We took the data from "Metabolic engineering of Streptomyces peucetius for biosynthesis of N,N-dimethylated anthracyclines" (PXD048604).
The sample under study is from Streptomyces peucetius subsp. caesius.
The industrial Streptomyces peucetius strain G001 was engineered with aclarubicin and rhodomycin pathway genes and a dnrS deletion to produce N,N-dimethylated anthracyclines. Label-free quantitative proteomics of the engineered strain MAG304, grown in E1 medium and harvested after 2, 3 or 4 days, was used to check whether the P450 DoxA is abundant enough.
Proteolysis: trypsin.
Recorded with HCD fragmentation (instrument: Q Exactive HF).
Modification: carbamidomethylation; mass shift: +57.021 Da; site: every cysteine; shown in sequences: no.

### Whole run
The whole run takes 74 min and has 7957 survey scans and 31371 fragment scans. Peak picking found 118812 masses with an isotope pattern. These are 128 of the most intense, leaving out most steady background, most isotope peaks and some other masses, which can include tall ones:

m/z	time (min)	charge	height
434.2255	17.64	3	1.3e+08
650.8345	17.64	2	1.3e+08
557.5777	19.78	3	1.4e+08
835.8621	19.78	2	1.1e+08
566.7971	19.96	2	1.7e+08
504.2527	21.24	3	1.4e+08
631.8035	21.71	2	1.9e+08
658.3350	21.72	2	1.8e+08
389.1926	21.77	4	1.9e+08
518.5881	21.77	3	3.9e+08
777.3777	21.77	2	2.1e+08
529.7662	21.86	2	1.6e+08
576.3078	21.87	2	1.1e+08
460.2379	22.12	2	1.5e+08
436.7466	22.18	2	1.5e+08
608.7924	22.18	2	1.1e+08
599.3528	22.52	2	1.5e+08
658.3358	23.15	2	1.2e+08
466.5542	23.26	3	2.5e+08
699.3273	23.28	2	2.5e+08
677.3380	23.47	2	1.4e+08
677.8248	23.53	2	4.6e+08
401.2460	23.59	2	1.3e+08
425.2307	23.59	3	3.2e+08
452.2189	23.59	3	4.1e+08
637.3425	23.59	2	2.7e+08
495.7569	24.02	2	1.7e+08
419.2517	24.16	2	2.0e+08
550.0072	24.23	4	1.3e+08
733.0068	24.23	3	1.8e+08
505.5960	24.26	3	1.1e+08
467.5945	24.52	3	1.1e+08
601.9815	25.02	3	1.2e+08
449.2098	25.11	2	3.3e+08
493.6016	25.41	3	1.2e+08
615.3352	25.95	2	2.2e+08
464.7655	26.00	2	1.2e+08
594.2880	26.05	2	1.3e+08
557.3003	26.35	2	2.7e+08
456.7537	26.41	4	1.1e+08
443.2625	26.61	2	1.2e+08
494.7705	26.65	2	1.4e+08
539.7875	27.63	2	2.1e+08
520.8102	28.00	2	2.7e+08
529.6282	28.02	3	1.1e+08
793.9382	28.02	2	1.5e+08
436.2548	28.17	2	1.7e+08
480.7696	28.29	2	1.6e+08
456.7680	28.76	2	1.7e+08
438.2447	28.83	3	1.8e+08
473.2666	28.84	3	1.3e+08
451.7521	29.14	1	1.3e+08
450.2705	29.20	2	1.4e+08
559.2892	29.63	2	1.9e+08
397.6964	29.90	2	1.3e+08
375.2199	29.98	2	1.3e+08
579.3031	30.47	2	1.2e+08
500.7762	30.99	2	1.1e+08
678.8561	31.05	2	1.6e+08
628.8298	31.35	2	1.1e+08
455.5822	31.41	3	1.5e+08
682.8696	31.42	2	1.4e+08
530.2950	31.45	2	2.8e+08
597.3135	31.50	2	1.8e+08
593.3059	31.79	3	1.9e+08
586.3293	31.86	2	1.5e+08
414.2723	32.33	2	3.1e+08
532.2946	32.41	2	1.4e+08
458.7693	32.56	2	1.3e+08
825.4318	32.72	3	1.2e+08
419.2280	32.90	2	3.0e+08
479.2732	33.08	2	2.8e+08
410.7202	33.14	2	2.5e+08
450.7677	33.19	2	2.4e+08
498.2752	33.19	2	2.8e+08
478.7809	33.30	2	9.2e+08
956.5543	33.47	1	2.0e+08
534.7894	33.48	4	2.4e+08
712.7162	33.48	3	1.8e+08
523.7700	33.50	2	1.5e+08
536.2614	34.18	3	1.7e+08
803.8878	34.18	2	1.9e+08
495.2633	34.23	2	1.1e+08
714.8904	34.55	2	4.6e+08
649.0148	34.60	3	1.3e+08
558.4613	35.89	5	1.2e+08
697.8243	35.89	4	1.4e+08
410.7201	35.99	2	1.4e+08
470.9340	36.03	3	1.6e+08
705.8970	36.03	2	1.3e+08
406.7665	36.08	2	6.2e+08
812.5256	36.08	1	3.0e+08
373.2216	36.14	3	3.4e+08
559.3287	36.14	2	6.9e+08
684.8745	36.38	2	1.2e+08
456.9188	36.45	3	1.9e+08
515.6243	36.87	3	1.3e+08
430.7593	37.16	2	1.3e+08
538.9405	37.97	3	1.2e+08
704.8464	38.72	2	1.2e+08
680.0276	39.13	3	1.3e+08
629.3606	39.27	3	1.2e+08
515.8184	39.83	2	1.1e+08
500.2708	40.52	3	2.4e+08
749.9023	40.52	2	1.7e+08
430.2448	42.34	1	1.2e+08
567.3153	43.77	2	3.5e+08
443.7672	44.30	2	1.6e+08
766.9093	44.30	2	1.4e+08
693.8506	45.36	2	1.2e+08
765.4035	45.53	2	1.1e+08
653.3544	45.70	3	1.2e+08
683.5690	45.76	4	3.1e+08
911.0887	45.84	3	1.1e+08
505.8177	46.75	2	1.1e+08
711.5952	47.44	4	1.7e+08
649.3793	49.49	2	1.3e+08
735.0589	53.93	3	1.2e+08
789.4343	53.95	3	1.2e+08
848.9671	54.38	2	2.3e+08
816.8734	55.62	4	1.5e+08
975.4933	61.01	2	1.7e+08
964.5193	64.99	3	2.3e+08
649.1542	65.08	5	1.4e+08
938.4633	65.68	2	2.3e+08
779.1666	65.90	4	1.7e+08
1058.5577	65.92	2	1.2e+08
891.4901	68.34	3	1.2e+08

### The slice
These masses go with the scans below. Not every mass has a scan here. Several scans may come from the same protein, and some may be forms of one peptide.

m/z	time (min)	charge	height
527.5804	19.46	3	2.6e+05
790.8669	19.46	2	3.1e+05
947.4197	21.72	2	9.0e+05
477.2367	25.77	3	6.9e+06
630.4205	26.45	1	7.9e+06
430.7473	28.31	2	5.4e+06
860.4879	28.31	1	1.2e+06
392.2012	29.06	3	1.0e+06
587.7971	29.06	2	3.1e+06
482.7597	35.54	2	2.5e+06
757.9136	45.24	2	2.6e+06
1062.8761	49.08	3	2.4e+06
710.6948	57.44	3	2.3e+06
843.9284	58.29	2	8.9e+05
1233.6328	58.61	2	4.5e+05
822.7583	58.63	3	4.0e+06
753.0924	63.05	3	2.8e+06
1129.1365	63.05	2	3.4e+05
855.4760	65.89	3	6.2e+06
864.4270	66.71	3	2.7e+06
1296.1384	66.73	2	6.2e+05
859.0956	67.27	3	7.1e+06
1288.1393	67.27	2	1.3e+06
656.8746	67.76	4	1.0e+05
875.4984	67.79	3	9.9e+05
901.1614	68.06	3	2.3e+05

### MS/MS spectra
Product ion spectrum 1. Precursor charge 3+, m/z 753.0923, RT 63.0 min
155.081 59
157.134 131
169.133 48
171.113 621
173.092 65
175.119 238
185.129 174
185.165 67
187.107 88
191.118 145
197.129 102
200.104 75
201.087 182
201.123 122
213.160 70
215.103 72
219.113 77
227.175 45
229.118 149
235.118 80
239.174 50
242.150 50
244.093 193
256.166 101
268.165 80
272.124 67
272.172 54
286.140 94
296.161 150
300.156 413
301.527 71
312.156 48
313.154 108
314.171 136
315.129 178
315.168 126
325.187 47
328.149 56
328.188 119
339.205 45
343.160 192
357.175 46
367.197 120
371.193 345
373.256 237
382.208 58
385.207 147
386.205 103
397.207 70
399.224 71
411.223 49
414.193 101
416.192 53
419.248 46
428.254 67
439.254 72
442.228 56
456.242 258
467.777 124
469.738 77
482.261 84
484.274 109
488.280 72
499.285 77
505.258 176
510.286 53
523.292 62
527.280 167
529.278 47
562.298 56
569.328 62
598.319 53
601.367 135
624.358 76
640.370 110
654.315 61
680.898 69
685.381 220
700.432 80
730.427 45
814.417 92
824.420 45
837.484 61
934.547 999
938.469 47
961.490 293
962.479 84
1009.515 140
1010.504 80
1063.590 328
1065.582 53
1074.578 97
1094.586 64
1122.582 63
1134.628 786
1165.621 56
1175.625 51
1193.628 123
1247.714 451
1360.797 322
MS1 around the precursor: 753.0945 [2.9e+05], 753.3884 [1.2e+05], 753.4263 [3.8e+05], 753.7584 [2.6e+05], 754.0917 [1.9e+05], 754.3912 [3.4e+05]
Fragment ions: {"y8": 934.547, "y10": 1134.628, "b2": 171.113, "y11": 1247.714, "b3": 300.156, "b4": 371.193, "y9": 1063.590, "y12": 1360.797, "y1": 175.119, "y3": 373.256, "internal GAD": 244.093, "internal GADV": 343.160, "internal EA": 201.087, "internal AGAD": 315.129, "internal AL": 185.129, "internal EAL-H2O": 296.161, "internal VE": 229.118, "internal EALA": 385.207, "internal EAL": 314.171, "y5": 601.367, "internal AL-CO": 157.134, "y8++": 467.777, "internal VE-CO": 201.123, "internal DVL": 328.188, "b5": 484.274, "internal ALA": 256.166, "internal ADV": 286.140, "internal DV-CO": 187.107, "internal PH": 235.118, "y6": 700.432, "y11++": 624.358, "internal AGA": 200.104, "y4": 488.280, "internal DV": 215.103, "internal ADVL": 399.224, "internal VL": 213.160, "y12++": 680.898, "internal VL-CO": 185.165, "internal EA-CO": 173.092, "y9-H2O++": 523.292, "internal PHVLD": 562.298, "internal LAG": 242.150, "internal IAEP": 411.223, "y7++": 419.248, "internal LI": 227.175}
Proposed sequence: AVEALAGADVLIAEPHVLDVVR
Match probability: 99%

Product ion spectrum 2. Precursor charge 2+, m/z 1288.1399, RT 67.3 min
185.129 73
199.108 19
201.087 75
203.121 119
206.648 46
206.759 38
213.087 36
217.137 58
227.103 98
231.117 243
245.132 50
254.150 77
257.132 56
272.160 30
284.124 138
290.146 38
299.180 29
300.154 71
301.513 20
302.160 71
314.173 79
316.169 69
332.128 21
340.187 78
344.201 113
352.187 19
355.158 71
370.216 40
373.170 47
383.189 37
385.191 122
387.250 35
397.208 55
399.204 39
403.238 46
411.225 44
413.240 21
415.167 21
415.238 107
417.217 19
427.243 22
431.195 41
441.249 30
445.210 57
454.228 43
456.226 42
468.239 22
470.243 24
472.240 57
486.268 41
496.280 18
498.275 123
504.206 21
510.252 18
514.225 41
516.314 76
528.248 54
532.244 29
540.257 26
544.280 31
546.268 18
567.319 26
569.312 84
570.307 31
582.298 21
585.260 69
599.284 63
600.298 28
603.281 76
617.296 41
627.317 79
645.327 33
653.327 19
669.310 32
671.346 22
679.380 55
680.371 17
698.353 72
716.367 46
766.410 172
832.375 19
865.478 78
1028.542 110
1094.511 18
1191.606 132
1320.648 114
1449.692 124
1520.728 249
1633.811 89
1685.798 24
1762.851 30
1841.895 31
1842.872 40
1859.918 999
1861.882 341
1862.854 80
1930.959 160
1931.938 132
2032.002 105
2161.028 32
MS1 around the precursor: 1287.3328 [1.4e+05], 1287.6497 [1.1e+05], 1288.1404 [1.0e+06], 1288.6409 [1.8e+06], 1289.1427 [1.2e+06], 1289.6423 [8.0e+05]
Fragment ions: {"y15": 1859.918, "y12": 1520.728, "b2": 231.117, "y6": 766.410, "y16": 1930.959, "y9": 1191.606, "y11": 1449.692, "a2": 203.121, "y10": 1320.648, "b3": 344.201, "y8": 1028.542, "b4": 415.238, "y17": 2032.002, "internal PE": 227.103, "y13": 1633.811, "b6-H2O": 627.317, "internal IAE": 314.173, "internal PEI": 340.187, "y7": 865.478, "y4": 516.314, "internal AE": 201.087, "internal IA": 185.129, "b7-H2O": 698.353, "internal MIA": 316.169, "internal MI-CO": 217.137, "internal MIAE": 445.210, "y5": 679.380, "internal MI": 245.132, "internal AETA": 373.170, "b7": 716.367, "internal APEI": 411.225, "y15-NH3": 1842.872, "y2": 290.146, "b6": 645.327, "internal PEIAEE": 669.310, "y18": 2161.028, "y15-H2O": 1841.895, "b5": 544.280, "y14": 1762.851, "internal PE-CO": 199.108}
Proposed sequence: VMIAETAPEIAEEYYVSYLLDR
Match probability: 99%

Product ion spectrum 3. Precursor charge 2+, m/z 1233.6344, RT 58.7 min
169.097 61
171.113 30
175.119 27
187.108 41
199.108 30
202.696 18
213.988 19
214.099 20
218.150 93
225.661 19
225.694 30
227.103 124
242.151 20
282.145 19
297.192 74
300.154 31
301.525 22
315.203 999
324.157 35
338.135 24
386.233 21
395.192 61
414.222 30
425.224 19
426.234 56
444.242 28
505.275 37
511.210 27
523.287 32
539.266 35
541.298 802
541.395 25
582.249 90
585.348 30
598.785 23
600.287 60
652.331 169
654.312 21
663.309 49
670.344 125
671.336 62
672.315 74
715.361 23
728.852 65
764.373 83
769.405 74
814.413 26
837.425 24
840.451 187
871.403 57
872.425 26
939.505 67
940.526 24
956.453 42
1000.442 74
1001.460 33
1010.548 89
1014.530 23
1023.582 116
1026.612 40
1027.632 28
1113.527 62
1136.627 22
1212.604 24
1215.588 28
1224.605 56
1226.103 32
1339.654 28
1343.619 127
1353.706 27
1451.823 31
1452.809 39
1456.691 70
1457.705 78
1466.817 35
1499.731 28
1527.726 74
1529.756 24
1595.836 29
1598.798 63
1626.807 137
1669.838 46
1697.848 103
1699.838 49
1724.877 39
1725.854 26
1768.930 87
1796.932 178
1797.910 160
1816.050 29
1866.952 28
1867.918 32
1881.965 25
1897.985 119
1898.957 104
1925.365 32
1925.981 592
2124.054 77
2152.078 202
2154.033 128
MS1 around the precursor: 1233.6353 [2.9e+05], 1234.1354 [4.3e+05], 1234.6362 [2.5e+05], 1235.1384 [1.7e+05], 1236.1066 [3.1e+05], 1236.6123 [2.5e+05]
Fragment ions: {"y3": 315.203, "y5": 541.298, "b18": 1925.981, "b20": 2152.078, "y8": 840.451, "b17": 1796.932, "y6-H2O": 652.331, "b15": 1626.807, "b12": 1343.619, "y6": 670.344, "internal EP": 227.103, "b16": 1697.848, "y2": 218.150, "y10": 1010.548, "b14++": 764.373, "b13 isotope": 1457.705, "a20": 2124.054, "b14": 1527.726, "y7": 769.405, "y3-H2O": 297.192, "b9": 1000.442, "b12++": 672.315, "b13": 1456.691, "y9": 939.505, "b13++": 728.852, "b6": 671.336, "b10": 1113.527, "internal PA": 169.097, "internal PEPA": 395.192, "b5": 600.287, "b8": 871.403, "parent-H2O++": 1224.605, "y4-H2O": 426.234, "b12-H2O++": 663.309, "y16": 1724.877, "internal PEP": 324.157, "y14": 1466.817, "y5-H2O": 523.287, "internal AVE": 300.154, "internal EP-CO": 199.108, "b3": 414.222, "internal AV": 171.113, "y15": 1595.836, "y4": 444.242, "y18": 1866.952, "y13": 1353.706, "b11-H2O++": 598.785, "b6-NH3": 654.312, "a3": 386.233, "internal AVA": 242.151, "internal AVE-H2O": 282.145}
Proposed sequence: AWRGEAAEEITEIAVAVEPEPAK
Match probability: 99%

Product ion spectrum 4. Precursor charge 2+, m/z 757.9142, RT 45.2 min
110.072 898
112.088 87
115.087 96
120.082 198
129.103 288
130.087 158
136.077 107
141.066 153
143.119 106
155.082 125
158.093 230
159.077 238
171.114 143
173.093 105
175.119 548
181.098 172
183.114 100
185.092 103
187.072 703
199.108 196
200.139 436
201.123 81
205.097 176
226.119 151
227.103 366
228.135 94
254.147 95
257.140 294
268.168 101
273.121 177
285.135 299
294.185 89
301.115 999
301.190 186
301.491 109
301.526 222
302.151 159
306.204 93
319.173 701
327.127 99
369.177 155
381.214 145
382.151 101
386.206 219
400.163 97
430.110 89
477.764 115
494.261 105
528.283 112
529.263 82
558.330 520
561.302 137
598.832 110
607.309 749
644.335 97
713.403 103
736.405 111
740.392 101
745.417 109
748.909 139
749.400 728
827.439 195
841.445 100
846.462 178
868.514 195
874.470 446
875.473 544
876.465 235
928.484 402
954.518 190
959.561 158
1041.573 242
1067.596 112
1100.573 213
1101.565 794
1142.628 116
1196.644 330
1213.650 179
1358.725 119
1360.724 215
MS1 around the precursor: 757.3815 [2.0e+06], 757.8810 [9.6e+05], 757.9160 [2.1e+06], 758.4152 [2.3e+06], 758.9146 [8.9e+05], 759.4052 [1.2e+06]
Fragment ions: {"immonium H": 110.072, "parent-NH3++": 749.400, "y3": 319.173, "y1": 175.119, "y10++": 558.330, "b10": 1196.644, "b2": 285.135, "a2": 257.140, "y1-NH3": 158.093, "y12-NH3": 1360.724, "immonium F": 120.082, "b8": 954.518, "y11-NH3": 1213.650, "y8": 846.462, "y3-NH3": 302.151, "y9": 959.561, "parent-H2O++": 748.909, "y5": 561.302, "b8++": 477.764, "b9": 1067.596, "b10++": 598.832, "y7": 745.417, "b3-H2O": 382.151, "b7": 841.445, "b3": 400.163, "immonium R-NH3": 112.088}
Proposed sequence: HFDRLTALLESGR
Match probability: 90%
Likely co-fragmented peptide: GENIPEPGIPESFK, charge 2, m/z 757.38; its peaks: b2 187.072, b3 301.115, y3 381.214, y5 607.309, y8 874.470

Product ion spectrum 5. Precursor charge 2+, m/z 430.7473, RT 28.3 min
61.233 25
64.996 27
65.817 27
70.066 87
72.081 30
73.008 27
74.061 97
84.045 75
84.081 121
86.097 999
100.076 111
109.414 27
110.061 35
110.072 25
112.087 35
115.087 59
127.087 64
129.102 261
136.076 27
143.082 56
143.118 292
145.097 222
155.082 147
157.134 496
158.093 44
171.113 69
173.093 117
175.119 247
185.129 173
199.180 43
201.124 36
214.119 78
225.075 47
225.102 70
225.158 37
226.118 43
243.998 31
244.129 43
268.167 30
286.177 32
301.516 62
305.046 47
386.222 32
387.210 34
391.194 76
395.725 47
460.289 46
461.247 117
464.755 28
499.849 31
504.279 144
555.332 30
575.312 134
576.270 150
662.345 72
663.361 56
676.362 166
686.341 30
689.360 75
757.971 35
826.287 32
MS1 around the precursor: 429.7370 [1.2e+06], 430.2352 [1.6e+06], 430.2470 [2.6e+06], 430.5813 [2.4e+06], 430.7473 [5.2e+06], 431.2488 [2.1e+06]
Fragment ions: {"immonium L/I": 86.097, "a2": 157.134, "y1": 175.119, "internal TA-CO": 145.097, "b2": 185.129, "y6": 676.362, "internal TA-H2O": 155.082, "y4": 504.279, "y5": 575.312, "internal TA": 173.093, "immonium T": 74.061, "y3": 391.194, "immonium E-H2O": 84.045, "y1-NH3": 158.093, "y4-NH3++": 244.129, "internal LS": 201.124, "immonium R-NH3": 112.087, "b3": 286.177, "y7-H2O++": 386.222, "b3-H2O": 268.167}
Proposed sequence: ALTALSER
Match probability: 85%
Source protein: Redox-sensing transcriptional repressor Rex (rex, A0ABY6I9N2)

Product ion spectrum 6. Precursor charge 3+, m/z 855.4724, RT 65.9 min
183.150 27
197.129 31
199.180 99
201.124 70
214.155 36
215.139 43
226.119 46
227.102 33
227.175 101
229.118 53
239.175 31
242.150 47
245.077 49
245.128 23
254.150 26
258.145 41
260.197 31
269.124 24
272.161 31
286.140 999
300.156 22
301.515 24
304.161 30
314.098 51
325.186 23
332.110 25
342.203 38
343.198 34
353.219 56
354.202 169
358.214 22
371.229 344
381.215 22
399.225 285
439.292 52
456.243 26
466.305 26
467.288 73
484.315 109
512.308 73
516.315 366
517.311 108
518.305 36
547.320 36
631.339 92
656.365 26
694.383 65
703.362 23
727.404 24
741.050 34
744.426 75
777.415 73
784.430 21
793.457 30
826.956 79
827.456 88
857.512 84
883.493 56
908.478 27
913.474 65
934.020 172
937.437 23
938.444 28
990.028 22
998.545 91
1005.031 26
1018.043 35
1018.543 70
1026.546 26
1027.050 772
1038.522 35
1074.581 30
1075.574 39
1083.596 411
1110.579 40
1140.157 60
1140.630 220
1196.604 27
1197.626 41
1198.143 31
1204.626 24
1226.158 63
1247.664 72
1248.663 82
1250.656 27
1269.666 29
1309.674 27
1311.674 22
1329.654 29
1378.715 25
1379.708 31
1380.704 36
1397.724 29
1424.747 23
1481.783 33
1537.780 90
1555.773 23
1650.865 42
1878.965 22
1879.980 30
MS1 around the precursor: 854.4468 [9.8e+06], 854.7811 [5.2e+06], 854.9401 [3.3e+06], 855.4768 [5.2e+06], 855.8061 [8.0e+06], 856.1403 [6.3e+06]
Fragment ions: {"b3": 286.140, "y18++": 1027.050, "y9": 1083.596, "y4": 516.315, "a4": 371.229, "b4": 399.225, "y10": 1140.630, "y16++": 934.020, "a5": 484.315, "internal LL": 227.175, "internal LL-CO": 199.180, "y5": 631.339, "y17++": 998.545, "y14++ isotope": 827.456, "y7": 857.512, "y14++": 826.956, "y6": 744.426, "b5": 512.308, "y13++": 777.415, "internal DL-CO": 201.124, "y18-NH3++": 1018.543, "y22++": 1226.158, "y15++": 883.493, "internal DL": 229.118, "internal TL": 215.139, "a3": 258.145, "internal DLL": 342.203, "y12-NH3": 1380.704, "y18-H2O++": 1018.043, "b14": 1481.783, "internal PE": 227.102, "internal TL-H2O": 197.129, "y12-H2O": 1379.708, "y2": 304.161, "y19-H2O++": 1074.581, "y12": 1397.724, "y11": 1269.666, "y6-NH3": 727.404, "y17-NH3++": 990.028, "internal LGE": 300.156, "b4-H2O": 381.215}
Proposed sequence: LGDLLGETLVRQEGPELLDLVER
Match probability: 99%
Likely co-fragmented peptide: AVDESIPQPERDVDKPFLMPIEDVFTITGR, charge 4, m/z 854.44; its peaks: y5 547.320, y6 694.383, y7 793.457, y8 908.478, y11 1247.664

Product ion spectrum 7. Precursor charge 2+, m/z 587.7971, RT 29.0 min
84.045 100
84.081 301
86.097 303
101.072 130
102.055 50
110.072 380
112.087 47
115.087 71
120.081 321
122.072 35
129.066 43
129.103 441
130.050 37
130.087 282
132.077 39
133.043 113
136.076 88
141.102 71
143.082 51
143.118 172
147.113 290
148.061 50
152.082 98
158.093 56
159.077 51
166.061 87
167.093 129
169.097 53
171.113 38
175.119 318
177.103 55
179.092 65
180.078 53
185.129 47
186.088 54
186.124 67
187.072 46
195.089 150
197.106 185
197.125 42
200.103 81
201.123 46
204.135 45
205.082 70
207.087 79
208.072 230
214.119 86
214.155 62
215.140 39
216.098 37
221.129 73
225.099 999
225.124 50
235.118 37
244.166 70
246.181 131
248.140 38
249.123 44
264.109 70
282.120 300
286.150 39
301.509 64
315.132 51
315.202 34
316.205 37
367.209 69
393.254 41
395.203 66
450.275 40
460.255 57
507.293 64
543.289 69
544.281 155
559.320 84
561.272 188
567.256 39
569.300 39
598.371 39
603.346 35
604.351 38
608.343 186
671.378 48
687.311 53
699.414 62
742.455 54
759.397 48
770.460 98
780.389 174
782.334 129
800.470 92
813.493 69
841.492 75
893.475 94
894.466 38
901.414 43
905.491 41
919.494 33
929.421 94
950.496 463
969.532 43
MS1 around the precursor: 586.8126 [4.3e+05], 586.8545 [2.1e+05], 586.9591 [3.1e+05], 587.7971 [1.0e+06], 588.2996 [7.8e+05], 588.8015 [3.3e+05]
Fragment ions: {"b2": 225.099, "y10": 950.496, "y1-H2O": 129.103, "immonium H": 110.072, "immonium F": 120.081, "immonium L/I": 86.097, "immonium K-NH3": 84.081, "b3": 282.120, "y1": 147.113, "y1-NH3": 130.087, "y6": 608.343, "a2": 197.106, "y8": 780.389, "internal GL-CO": 143.118, "y11++": 544.281, "internal HG": 195.089, "y2": 246.181, "internal HG-CO": 167.093, "y9": 893.475, "b10": 929.421, "b2-H2O": 207.087, "b3-H2O": 264.109, "a4": 367.209, "b4": 395.203, "y5": 507.293, "internal TG": 159.077, "a10": 901.414, "y3": 393.254, "y4": 450.275, "b6": 567.256, "internal GL": 171.113, "internal TGG": 216.098}
Proposed sequence: SHGLGDTGGFVK
Match probability: 99%

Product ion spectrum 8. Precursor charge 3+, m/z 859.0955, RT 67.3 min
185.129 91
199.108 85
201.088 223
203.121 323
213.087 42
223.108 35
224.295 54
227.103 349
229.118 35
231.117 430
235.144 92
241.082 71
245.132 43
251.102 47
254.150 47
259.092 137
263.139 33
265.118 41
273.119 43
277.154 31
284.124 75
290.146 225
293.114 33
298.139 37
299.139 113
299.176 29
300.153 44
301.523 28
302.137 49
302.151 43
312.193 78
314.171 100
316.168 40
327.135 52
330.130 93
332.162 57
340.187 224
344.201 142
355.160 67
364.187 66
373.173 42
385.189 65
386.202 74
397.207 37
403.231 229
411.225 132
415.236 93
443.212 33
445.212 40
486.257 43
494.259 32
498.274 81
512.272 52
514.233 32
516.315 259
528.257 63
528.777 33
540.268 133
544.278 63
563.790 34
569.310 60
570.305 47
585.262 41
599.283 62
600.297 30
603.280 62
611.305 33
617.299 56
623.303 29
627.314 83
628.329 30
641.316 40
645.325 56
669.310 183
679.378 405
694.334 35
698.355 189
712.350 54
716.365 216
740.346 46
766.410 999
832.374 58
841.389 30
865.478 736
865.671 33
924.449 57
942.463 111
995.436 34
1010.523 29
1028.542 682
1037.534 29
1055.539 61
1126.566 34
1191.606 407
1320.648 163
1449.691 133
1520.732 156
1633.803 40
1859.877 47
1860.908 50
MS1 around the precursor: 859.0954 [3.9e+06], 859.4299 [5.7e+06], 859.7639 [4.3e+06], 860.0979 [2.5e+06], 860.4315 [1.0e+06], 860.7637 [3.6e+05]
The same neutral mass as scan 2, in a different charge state and at about the same time. Shared peaks include that scan's y6, y7, y8, y9, y10, y11, y12 and y13.
Fragment ions: {"y6": 766.410, "y7": 865.478, "y8": 1028.542, "b2": 231.117, "y9": 1191.606, "y5": 679.378, "internal PE": 227.103, "a2": 203.121, "y4": 516.315, "y3": 403.231, "y2": 290.146, "y5++": 340.187, "internal AE": 201.088, "b7": 716.365, "b7-H2O": 698.355, "internal PEIAEE": 669.310, "y10": 1320.648, "y12": 1520.732, "b3": 344.201, "internal EE": 259.092, "y11": 1449.691, "internal PEIAE": 540.268, "internal APEI": 411.225, "internal YY-CO": 299.139, "b9": 942.463, "internal IAE": 314.171, "internal AEE": 330.130, "b4": 415.236, "internal YV-CO": 235.144, "internal IA": 185.129, "internal PE-CO": 199.108, "b6-H2O": 627.314, "internal AET-H2O": 284.124, "y3-NH3": 386.202, "internal EE-H2O": 241.082, "internal SYL": 364.187, "b5": 544.278, "b10": 1055.539, "b9-H2O": 924.449, "b6": 645.325, "internal YY": 327.135, "internal AET": 302.137, "internal SY": 251.102, "internal MI": 245.132, "y2-NH3": 273.119, "internal AETA": 373.173, "internal EY-CO": 265.118, "internal MIAE": 445.212, "y13": 1633.803, "internal MIA": 316.168, "internal APE": 298.139, "internal SY-CO": 223.108, "internal LD": 229.118, "internal YV": 263.139, "internal EIAE": 443.212, "internal EY": 293.114, "internal YL": 277.154, "b10-H2O": 1037.534, "y8-H2O": 1010.523}
Proposed sequence: VMIAETAPEIAEEYYVSYLLDR
Match probability: 99%

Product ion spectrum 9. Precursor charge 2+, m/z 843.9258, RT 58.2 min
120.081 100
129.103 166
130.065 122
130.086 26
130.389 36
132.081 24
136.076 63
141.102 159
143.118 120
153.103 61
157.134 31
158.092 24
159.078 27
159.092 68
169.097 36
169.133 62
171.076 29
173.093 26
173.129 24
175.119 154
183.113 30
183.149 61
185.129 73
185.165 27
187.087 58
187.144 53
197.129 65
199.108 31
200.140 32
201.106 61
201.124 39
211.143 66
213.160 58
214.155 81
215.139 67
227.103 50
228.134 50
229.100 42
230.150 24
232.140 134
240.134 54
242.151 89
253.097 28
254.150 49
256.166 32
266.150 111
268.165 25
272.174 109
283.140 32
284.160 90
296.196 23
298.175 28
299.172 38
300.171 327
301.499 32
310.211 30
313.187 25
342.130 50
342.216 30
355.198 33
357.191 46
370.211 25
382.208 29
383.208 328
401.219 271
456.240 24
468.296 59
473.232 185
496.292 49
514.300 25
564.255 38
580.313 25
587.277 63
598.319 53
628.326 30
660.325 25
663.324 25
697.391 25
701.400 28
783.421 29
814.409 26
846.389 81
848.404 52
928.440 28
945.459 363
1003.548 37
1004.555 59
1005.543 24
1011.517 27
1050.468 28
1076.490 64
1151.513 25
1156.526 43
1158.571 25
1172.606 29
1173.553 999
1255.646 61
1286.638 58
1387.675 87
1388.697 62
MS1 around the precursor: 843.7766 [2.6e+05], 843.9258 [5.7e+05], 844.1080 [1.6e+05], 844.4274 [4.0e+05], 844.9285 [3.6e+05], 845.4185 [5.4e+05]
Fragment ions: {"y11": 1173.553, "y9": 945.459, "b3-H2O": 383.208, "b2": 300.171, "b3": 401.219, "y9++": 473.232, "y1": 175.119, "a2": 272.174, "y13": 1387.675, "immonium W": 159.092, "internal TL": 215.139, "internal LP": 211.143, "internal TL-H2O": 197.129, "y10": 1076.490, "y11++": 587.277, "internal PM-CO": 201.106, "internal LP-CO": 183.149, "y12": 1286.638, "internal TL-CO": 187.144, "y8": 848.404, "internal QV": 228.134, "b4-H2O": 496.292, "y11-NH3": 1156.526, "internal PM": 229.100, "y5": 564.255, "internal PGQ": 283.140, "internal QV-CO": 200.140, "internal PGQV": 382.208, "y9-NH3": 928.440, "internal AS": 159.078, "y6": 663.324, "b4": 514.300, "y1-NH3": 158.092}
Proposed sequence: LWTLPMPGQVCAASR
Match probability: 99%

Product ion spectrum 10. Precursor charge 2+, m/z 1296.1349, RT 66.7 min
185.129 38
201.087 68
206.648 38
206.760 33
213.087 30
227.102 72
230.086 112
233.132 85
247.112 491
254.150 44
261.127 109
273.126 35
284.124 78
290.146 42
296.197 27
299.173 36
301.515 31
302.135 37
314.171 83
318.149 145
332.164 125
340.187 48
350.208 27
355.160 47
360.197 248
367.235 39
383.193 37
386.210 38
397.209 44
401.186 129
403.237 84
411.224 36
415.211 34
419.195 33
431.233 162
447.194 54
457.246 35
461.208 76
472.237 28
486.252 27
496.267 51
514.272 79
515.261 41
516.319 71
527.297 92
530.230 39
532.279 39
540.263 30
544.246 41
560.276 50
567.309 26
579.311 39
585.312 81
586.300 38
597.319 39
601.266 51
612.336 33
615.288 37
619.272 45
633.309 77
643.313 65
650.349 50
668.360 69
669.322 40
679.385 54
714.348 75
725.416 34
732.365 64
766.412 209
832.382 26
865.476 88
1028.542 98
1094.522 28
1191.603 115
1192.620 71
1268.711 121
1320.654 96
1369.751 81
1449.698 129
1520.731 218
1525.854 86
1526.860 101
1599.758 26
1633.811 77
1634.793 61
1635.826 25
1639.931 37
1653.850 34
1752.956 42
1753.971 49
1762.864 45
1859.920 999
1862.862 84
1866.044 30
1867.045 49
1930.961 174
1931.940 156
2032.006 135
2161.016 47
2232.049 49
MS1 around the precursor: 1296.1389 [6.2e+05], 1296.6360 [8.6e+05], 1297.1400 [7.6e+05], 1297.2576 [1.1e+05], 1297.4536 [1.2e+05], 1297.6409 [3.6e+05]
Relative to scan 2, the neutral mass is about 15.99 Da heavier. Shared peaks include scan 2's y11, y12, y13, y14, y15, y16, y17 and y18. Shifted by that mass: that scan's b2 to 247.112, b3 to 360.197, b4 to 431.233, b5 to 560.276, b7 to 732.365.
Fragment ions: {"y15": 1859.920, "b2": 247.112, "b3": 360.197, "y12": 1520.731, "y6": 766.412, "y16": 1930.961, "b4": 431.233, "y17": 2032.006, "y11": 1449.698, "internal M[Oxidation]IA": 332.164, "y9": 1191.603, "internal M[Oxidation]I": 261.127, "y8": 1028.542, "y10": 1320.654, "y7": 865.476, "internal M[Oxidation]I-CO": 233.132, "y3": 403.237, "internal IAE": 314.171, "internal AET-H2O": 284.124, "y13": 1633.811, "internal M[Oxidation]IAE": 461.208, "b7-H2O": 714.348, "internal PE": 227.102, "y4": 516.319, "b7-CH4SO": 668.360, "internal AE": 201.087, "b6-H2O": 643.313, "b7": 732.365, "y5": 679.385, "b5": 560.276, "y19": 2232.049, "internal PEI": 340.187, "y18": 2161.016, "y14": 1762.864, "y2": 290.146, "a5": 532.279, "b4-CH4SO": 367.235, "internal IA": 185.129, "y3-NH3": 386.210, "internal AET": 302.135, "internal APEI": 411.224, "b3-CH4SO": 296.197}
Proposed sequence: VM[Oxidation]IAETAPEIAEEYYVSYLLDR
Match probability: 99%

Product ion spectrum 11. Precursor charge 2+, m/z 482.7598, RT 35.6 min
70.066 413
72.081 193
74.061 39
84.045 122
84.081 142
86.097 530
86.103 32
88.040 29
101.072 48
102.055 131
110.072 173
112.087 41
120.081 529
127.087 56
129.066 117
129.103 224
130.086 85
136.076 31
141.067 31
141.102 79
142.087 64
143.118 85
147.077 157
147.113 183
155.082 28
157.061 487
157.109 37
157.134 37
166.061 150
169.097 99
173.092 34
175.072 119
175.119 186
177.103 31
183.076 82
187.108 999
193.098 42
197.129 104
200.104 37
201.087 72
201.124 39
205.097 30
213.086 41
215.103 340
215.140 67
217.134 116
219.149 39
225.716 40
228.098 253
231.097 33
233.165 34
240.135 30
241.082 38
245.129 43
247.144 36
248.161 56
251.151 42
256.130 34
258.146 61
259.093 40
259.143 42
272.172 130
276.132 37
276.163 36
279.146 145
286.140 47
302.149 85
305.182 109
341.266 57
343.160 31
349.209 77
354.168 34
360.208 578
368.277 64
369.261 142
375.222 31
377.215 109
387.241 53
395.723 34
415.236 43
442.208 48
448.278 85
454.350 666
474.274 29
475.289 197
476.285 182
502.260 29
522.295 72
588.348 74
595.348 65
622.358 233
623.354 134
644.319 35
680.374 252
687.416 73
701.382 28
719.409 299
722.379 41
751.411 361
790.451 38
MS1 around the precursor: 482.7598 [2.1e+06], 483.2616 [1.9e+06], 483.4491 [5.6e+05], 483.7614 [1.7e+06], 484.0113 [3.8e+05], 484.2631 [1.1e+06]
Fragment ions: {"y7++": 360.208, "immonium L/I": 86.097, "immonium F": 120.081, "b2-H2O": 157.061, "immonium P": 70.066, "y7": 719.409, "b3-H2O": 228.098, "y6": 622.358, "y1-H2O": 129.103, "y5": 475.289, "y1": 147.113, "a2": 147.077, "immonium K-NH3": 84.081, "b2": 175.072, "y3": 305.182, "y1-NH3": 130.086, "internal PFG": 302.149, "internal GLS": 258.146, "internal PFGL": 415.236, "y2-NH3": 201.124, "y8": 790.451, "y8++": 395.723, "internal SAP": 256.130, "b4": 343.160, "internal GLS-H2O": 240.135}
Proposed sequence: SSAPFGLSAK
Match probability: 99%

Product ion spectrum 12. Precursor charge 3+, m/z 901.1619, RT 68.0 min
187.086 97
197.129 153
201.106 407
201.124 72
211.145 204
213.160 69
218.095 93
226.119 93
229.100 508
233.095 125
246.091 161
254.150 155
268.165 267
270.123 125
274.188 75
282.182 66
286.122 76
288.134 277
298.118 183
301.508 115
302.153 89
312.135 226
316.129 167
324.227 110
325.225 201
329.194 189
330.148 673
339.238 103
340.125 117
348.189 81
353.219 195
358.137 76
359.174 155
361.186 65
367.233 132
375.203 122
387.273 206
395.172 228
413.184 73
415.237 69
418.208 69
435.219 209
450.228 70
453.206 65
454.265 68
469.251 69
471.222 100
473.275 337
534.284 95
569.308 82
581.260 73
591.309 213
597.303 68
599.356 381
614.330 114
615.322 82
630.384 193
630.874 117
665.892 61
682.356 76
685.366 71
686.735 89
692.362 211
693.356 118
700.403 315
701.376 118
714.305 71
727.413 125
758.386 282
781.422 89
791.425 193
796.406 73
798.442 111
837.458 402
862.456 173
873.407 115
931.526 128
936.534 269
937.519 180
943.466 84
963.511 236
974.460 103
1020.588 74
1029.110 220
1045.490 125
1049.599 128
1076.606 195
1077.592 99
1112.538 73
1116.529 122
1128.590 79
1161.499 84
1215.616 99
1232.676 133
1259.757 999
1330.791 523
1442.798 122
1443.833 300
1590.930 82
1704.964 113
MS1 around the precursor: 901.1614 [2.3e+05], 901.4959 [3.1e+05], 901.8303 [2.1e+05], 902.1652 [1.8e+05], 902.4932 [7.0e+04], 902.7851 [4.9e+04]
Fragment ions: {"y11": 1259.757, "internal PMT": 330.148, "y12": 1330.791, "y7": 837.458, "y5": 599.356, "y6": 700.403, "a2": 288.134, "y8": 936.534, "b3-H2O": 395.172, "y19++": 1029.110, "y3": 387.273, "internal PVGV": 353.219, "y11++": 630.384, "b2-H2O": 298.118, "b2": 316.129, "internal PVG": 254.150, "y9": 1049.599, "internal NFL": 375.203, "internal PVGVNF": 614.330, "y15": 1704.964, "y14": 1590.930, "y19-NH3++": 1020.588, "b3": 413.184, "internal GVNF": 418.208, "internal LAP": 282.182, "internal VNF": 361.186, "y12++": 665.892}
Proposed sequence: EWPMTPVGVNFLAPLLVHTPDVIR
Match probability: 99%
Source protein: PrgI family protein (OGH68_17170, A0ABY6I874)
Likely co-fragmented peptide: ENNLQDIDVAFPLGVLTAVTGVSGSGK, charge 3, m/z 901.14; its peaks: y4 348.189, b3 358.137, y5 435.219, b4 471.222, y7 591.309, y8 692.362, b6 714.305, y9 791.425, y11 963.511, y12 1076.606

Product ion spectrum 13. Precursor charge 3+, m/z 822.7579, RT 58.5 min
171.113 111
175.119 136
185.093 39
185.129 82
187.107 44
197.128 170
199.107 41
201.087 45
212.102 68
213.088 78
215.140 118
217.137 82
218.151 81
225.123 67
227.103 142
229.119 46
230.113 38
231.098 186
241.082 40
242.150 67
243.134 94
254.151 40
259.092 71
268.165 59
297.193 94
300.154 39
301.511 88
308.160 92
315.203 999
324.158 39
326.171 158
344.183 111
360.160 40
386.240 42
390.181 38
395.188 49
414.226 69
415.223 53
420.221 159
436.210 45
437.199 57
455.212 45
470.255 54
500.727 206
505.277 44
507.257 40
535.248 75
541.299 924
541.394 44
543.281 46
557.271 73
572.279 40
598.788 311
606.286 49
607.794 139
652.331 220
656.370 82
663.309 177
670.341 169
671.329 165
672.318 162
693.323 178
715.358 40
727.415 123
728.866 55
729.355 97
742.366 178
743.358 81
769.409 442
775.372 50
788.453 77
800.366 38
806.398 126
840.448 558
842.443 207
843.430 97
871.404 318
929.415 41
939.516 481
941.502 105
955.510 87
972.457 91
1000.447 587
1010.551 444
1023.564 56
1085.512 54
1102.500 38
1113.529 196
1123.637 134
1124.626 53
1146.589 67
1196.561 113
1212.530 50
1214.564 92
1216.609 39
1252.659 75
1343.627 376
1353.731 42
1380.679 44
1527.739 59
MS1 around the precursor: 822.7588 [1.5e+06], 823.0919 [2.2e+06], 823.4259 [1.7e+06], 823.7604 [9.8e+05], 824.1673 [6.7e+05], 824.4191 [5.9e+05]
Same neutral mass as scan 3, at another charge and at about the same time. The peaks in common include that scan's y3, y5, y6, y7, y8, y9, y10 and y13.
Fragment ions: {"y3": 315.203, "y5": 541.299, "b9": 1000.447, "y8": 840.448, "y9": 939.516, "y10": 1010.551, "y7": 769.409, "b12": 1343.627, "b8": 871.404, "b11-H2O++": 598.788, "y6-H2O": 652.331, "b9++": 500.727, "b10": 1113.529, "internal TE": 231.098, "b7": 742.366, "b12-H2O++": 663.309, "internal IT-H2O": 197.128, "y6": 670.341, "b6": 671.329, "b12++": 672.318, "internal VEP": 326.171, "internal EP": 227.103, "b11++": 607.794, "y11": 1123.637, "internal IT": 215.140, "b11-H2O": 1196.561, "internal AV": 171.113, "internal EIT": 344.183, "internal EI": 243.134, "y3-H2O": 297.193, "b11": 1214.564, "internal VEP-H2O": 308.160, "a9": 972.457, "internal IA": 185.129, "y2": 218.151, "internal TE-H2O": 213.088, "b10++": 557.271, "internal EE": 259.092, "b3": 414.226, "internal EI-H2O": 225.123, "internal AVA": 242.150, "b14": 1527.739, "b13++": 728.866, "y9++": 470.255, "internal VE": 229.119, "internal EA": 201.087, "internal VEPE": 455.212, "b8++": 436.210, "y13": 1353.731, "internal EP-CO": 199.107, "internal EE-H2O": 241.082, "internal AVE": 300.154, "internal PEP": 324.158}
Proposed sequence: AWRGEAAEEITEIAVAVEPEPAK
Match probability: 99%

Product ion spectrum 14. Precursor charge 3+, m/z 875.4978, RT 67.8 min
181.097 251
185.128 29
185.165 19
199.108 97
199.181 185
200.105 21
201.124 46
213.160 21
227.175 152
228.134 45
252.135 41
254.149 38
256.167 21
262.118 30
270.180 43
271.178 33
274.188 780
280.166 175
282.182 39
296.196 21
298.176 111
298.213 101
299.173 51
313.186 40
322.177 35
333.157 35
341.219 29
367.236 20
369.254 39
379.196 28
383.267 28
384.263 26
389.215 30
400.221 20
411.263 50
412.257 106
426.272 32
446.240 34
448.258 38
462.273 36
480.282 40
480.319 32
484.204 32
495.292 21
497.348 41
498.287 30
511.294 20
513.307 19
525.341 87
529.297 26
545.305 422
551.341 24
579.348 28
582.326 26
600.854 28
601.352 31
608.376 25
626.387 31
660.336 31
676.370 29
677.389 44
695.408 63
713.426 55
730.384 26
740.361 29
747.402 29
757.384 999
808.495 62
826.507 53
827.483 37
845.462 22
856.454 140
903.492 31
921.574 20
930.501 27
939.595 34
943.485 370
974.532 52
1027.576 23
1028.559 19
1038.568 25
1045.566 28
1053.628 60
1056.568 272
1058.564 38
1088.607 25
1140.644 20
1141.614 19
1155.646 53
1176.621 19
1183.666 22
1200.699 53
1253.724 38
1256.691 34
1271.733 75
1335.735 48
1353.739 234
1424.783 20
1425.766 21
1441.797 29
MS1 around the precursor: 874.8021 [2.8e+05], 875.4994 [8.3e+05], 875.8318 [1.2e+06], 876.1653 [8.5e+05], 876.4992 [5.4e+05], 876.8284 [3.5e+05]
Fragment ions: {"y7": 757.384, "y2": 274.188, "y5": 545.305, "y9": 943.485, "y10": 1056.568, "internal PT-H2O": 181.097, "y13": 1353.739, "a2": 199.181, "internal PTV-H2O": 280.166, "b2": 227.175, "y8": 856.454, "internal PTV": 298.176, "b3": 298.213, "internal PT": 199.108, "b6": 525.341, "b13": 1271.733, "b8-H2O": 695.408, "b9-H2O": 808.495, "b11": 1053.628, "b8": 713.426, "b12": 1200.699, "y11": 1155.646, "b9": 826.507, "internal AAGV": 299.173, "internal PTVL": 411.263, "y13-H2O": 1335.735, "internal VT": 201.124, "internal LN": 228.134, "a6": 497.348, "internal IAAG": 313.186, "b4": 369.254, "b13-H2O": 1253.724, "internal NFA": 333.157, "internal LNFA": 446.240, "y12": 1256.691, "b10": 939.595, "b5": 426.272, "internal PDGVD": 484.204, "y6": 660.336, "b7": 626.387, "internal NF": 262.118, "y3": 389.215, "internal ILN": 341.219, "y7-NH3": 740.361, "internal IA": 185.128, "y7++": 379.196, "b7-H2O": 608.376, "y10-H2O": 1038.568, "b12-NH3": 1183.666, "internal AAG": 200.105, "internal VL": 213.160, "internal IAA": 256.167, "b10-H2O": 921.574, "y14": 1424.783, "internal VL-CO": 185.165}
Proposed sequence: LIAAGVTSILNFAPTVLSVPDGVDVR
Match probability: 99%
Source protein: Redox-sensing transcriptional repressor Rex (rex, A0ABY6I9N2)

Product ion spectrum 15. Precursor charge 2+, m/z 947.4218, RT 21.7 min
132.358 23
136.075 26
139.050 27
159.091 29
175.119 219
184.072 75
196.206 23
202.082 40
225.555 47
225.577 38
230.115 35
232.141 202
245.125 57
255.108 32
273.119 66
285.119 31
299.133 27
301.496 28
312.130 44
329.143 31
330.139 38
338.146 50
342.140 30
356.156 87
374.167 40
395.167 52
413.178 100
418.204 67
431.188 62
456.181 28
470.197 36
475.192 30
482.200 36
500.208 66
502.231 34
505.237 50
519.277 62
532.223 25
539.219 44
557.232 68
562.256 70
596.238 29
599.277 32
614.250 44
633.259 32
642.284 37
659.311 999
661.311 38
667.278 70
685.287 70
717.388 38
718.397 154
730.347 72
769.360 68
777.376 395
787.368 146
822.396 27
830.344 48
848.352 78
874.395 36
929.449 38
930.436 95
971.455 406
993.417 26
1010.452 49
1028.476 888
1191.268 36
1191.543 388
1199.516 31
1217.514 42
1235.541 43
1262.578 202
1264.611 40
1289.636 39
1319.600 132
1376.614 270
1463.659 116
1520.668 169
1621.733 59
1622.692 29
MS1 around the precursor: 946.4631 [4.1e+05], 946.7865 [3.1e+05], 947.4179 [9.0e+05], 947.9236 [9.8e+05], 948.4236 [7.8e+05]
Fragment ions: {"y7": 659.311, "y12": 1028.476, "y11": 971.455, "y13": 1191.543, "y16": 1376.614, "y1": 175.119, "y14": 1262.578, "y2": 232.141, "y18": 1520.668, "y9": 787.368, "y15": 1319.600, "y17": 1463.659, "b6-H2O": 413.178, "b5-H2O": 356.156, "b11-H2O": 848.352, "b3-H2O": 184.072, "y8": 730.347, "y6": 562.256, "b10-H2O": 685.287, "b8-H2O": 557.232, "y9-H2O": 769.360, "y4": 418.204, "b4": 273.119, "b7-H2O": 500.208, "b6": 431.188, "y19": 1621.733, "a4": 245.125, "y5": 505.237, "b9-H2O": 614.250, "b16": 1235.541, "b16-H2O": 1217.514, "b5": 374.167, "b3": 202.082, "y7-NH3": 642.284, "y10": 874.395, "internal GAT": 230.115, "b4-H2O": 255.108, "internal GPSG": 299.133, "immonium Y": 136.075}
Proposed sequence: GSGATGSGGAYGPSGAPGSGEGR
Match probability: 99%

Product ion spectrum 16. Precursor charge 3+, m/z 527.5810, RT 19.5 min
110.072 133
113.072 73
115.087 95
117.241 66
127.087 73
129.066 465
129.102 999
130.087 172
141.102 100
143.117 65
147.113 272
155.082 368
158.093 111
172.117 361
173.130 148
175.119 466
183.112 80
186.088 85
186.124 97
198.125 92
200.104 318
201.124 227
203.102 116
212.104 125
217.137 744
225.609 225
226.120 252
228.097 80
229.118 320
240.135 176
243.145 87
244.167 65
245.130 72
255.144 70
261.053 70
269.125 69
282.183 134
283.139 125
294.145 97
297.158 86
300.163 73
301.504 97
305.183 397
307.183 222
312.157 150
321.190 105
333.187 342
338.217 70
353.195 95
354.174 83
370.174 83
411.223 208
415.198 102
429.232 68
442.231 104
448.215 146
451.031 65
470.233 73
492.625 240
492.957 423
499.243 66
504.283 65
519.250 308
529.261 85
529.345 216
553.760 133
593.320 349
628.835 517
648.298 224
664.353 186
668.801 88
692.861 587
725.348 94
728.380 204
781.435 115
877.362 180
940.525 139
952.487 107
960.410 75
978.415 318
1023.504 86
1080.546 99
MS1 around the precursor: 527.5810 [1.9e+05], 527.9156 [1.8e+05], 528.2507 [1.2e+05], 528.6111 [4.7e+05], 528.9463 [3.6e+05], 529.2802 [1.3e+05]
Fragment ions: {"a2": 217.137, "y1": 175.119, "y3": 333.187, "y9": 978.415, "y5": 519.250, "y6": 648.298, "y8": 877.362, "y4": 448.215, "y10++": 553.760, "y1-NH3": 158.093, "y13++": 725.348, "y12++": 668.801, "y9-H2O": 960.410, "b2": 245.130}
Proposed sequence: MLTEKTNDEADASR
Match probability: 99%
Source protein: PrgI family protein (OGH68_17170, A0ABY6I874)

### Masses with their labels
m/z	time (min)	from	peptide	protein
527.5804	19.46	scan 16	MLTEKTNDEADASR	PrgI family protein (A0ABY6I874)
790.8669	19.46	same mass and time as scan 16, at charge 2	MLTEKTNDEADASR	PrgI family protein (A0ABY6I874)
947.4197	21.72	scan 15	GSGATGSGGAYGPSGAPGSGEGR	-
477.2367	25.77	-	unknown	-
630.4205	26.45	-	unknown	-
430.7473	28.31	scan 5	ALTALSER	rex
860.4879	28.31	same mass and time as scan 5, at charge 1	ALTALSER	rex
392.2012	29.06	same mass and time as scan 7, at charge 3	SHGLGDTGGFVK	-
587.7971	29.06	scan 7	SHGLGDTGGFVK	-
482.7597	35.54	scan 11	SSAPFGLSAK	-
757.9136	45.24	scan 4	HFDRLTALLESGR	-
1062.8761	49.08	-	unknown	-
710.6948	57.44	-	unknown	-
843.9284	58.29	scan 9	LWTLPMPGQVCAASR	-
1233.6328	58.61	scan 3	AWRGEAAEEITEIAVAVEPEPAK	-
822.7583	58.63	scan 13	AWRGEAAEEITEIAVAVEPEPAK	-
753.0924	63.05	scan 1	AVEALAGADVLIAEPHVLDVVR	-
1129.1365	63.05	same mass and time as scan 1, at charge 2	AVEALAGADVLIAEPHVLDVVR	-
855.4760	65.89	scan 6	LGDLLGETLVRQEGPELLDLVER	-
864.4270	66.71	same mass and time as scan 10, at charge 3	VM[Oxidation]IAETAPEIAEEYYVSYLLDR	-
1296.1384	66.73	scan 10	VM[Oxidation]IAETAPEIAEEYYVSYLLDR	-
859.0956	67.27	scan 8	VMIAETAPEIAEEYYVSYLLDR	-
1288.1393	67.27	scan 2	VMIAETAPEIAEEYYVSYLLDR	-
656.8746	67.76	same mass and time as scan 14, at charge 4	LIAAGVTSILNFAPTVLSVPDGVDVR	rex
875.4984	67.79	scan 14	LIAAGVTSILNFAPTVLSVPDGVDVR	rex
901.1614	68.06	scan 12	EWPMTPVGVNFLAPLLVHTPDVIR	PrgI family protein (A0ABY6I874)

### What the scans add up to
- Scans 5 and 14: 2 peptides of Redox-sensing transcriptional repressor Rex (rex, A0ABY6I9N2). These scans cover residues 30-37 and 175-200 of its 241 residues.
- Scans 12 and 16: 2 peptides of PrgI family protein (OGH68_17170, A0ABY6I874). These scans cover residues 374-397 and 415-428 of its 518 residues.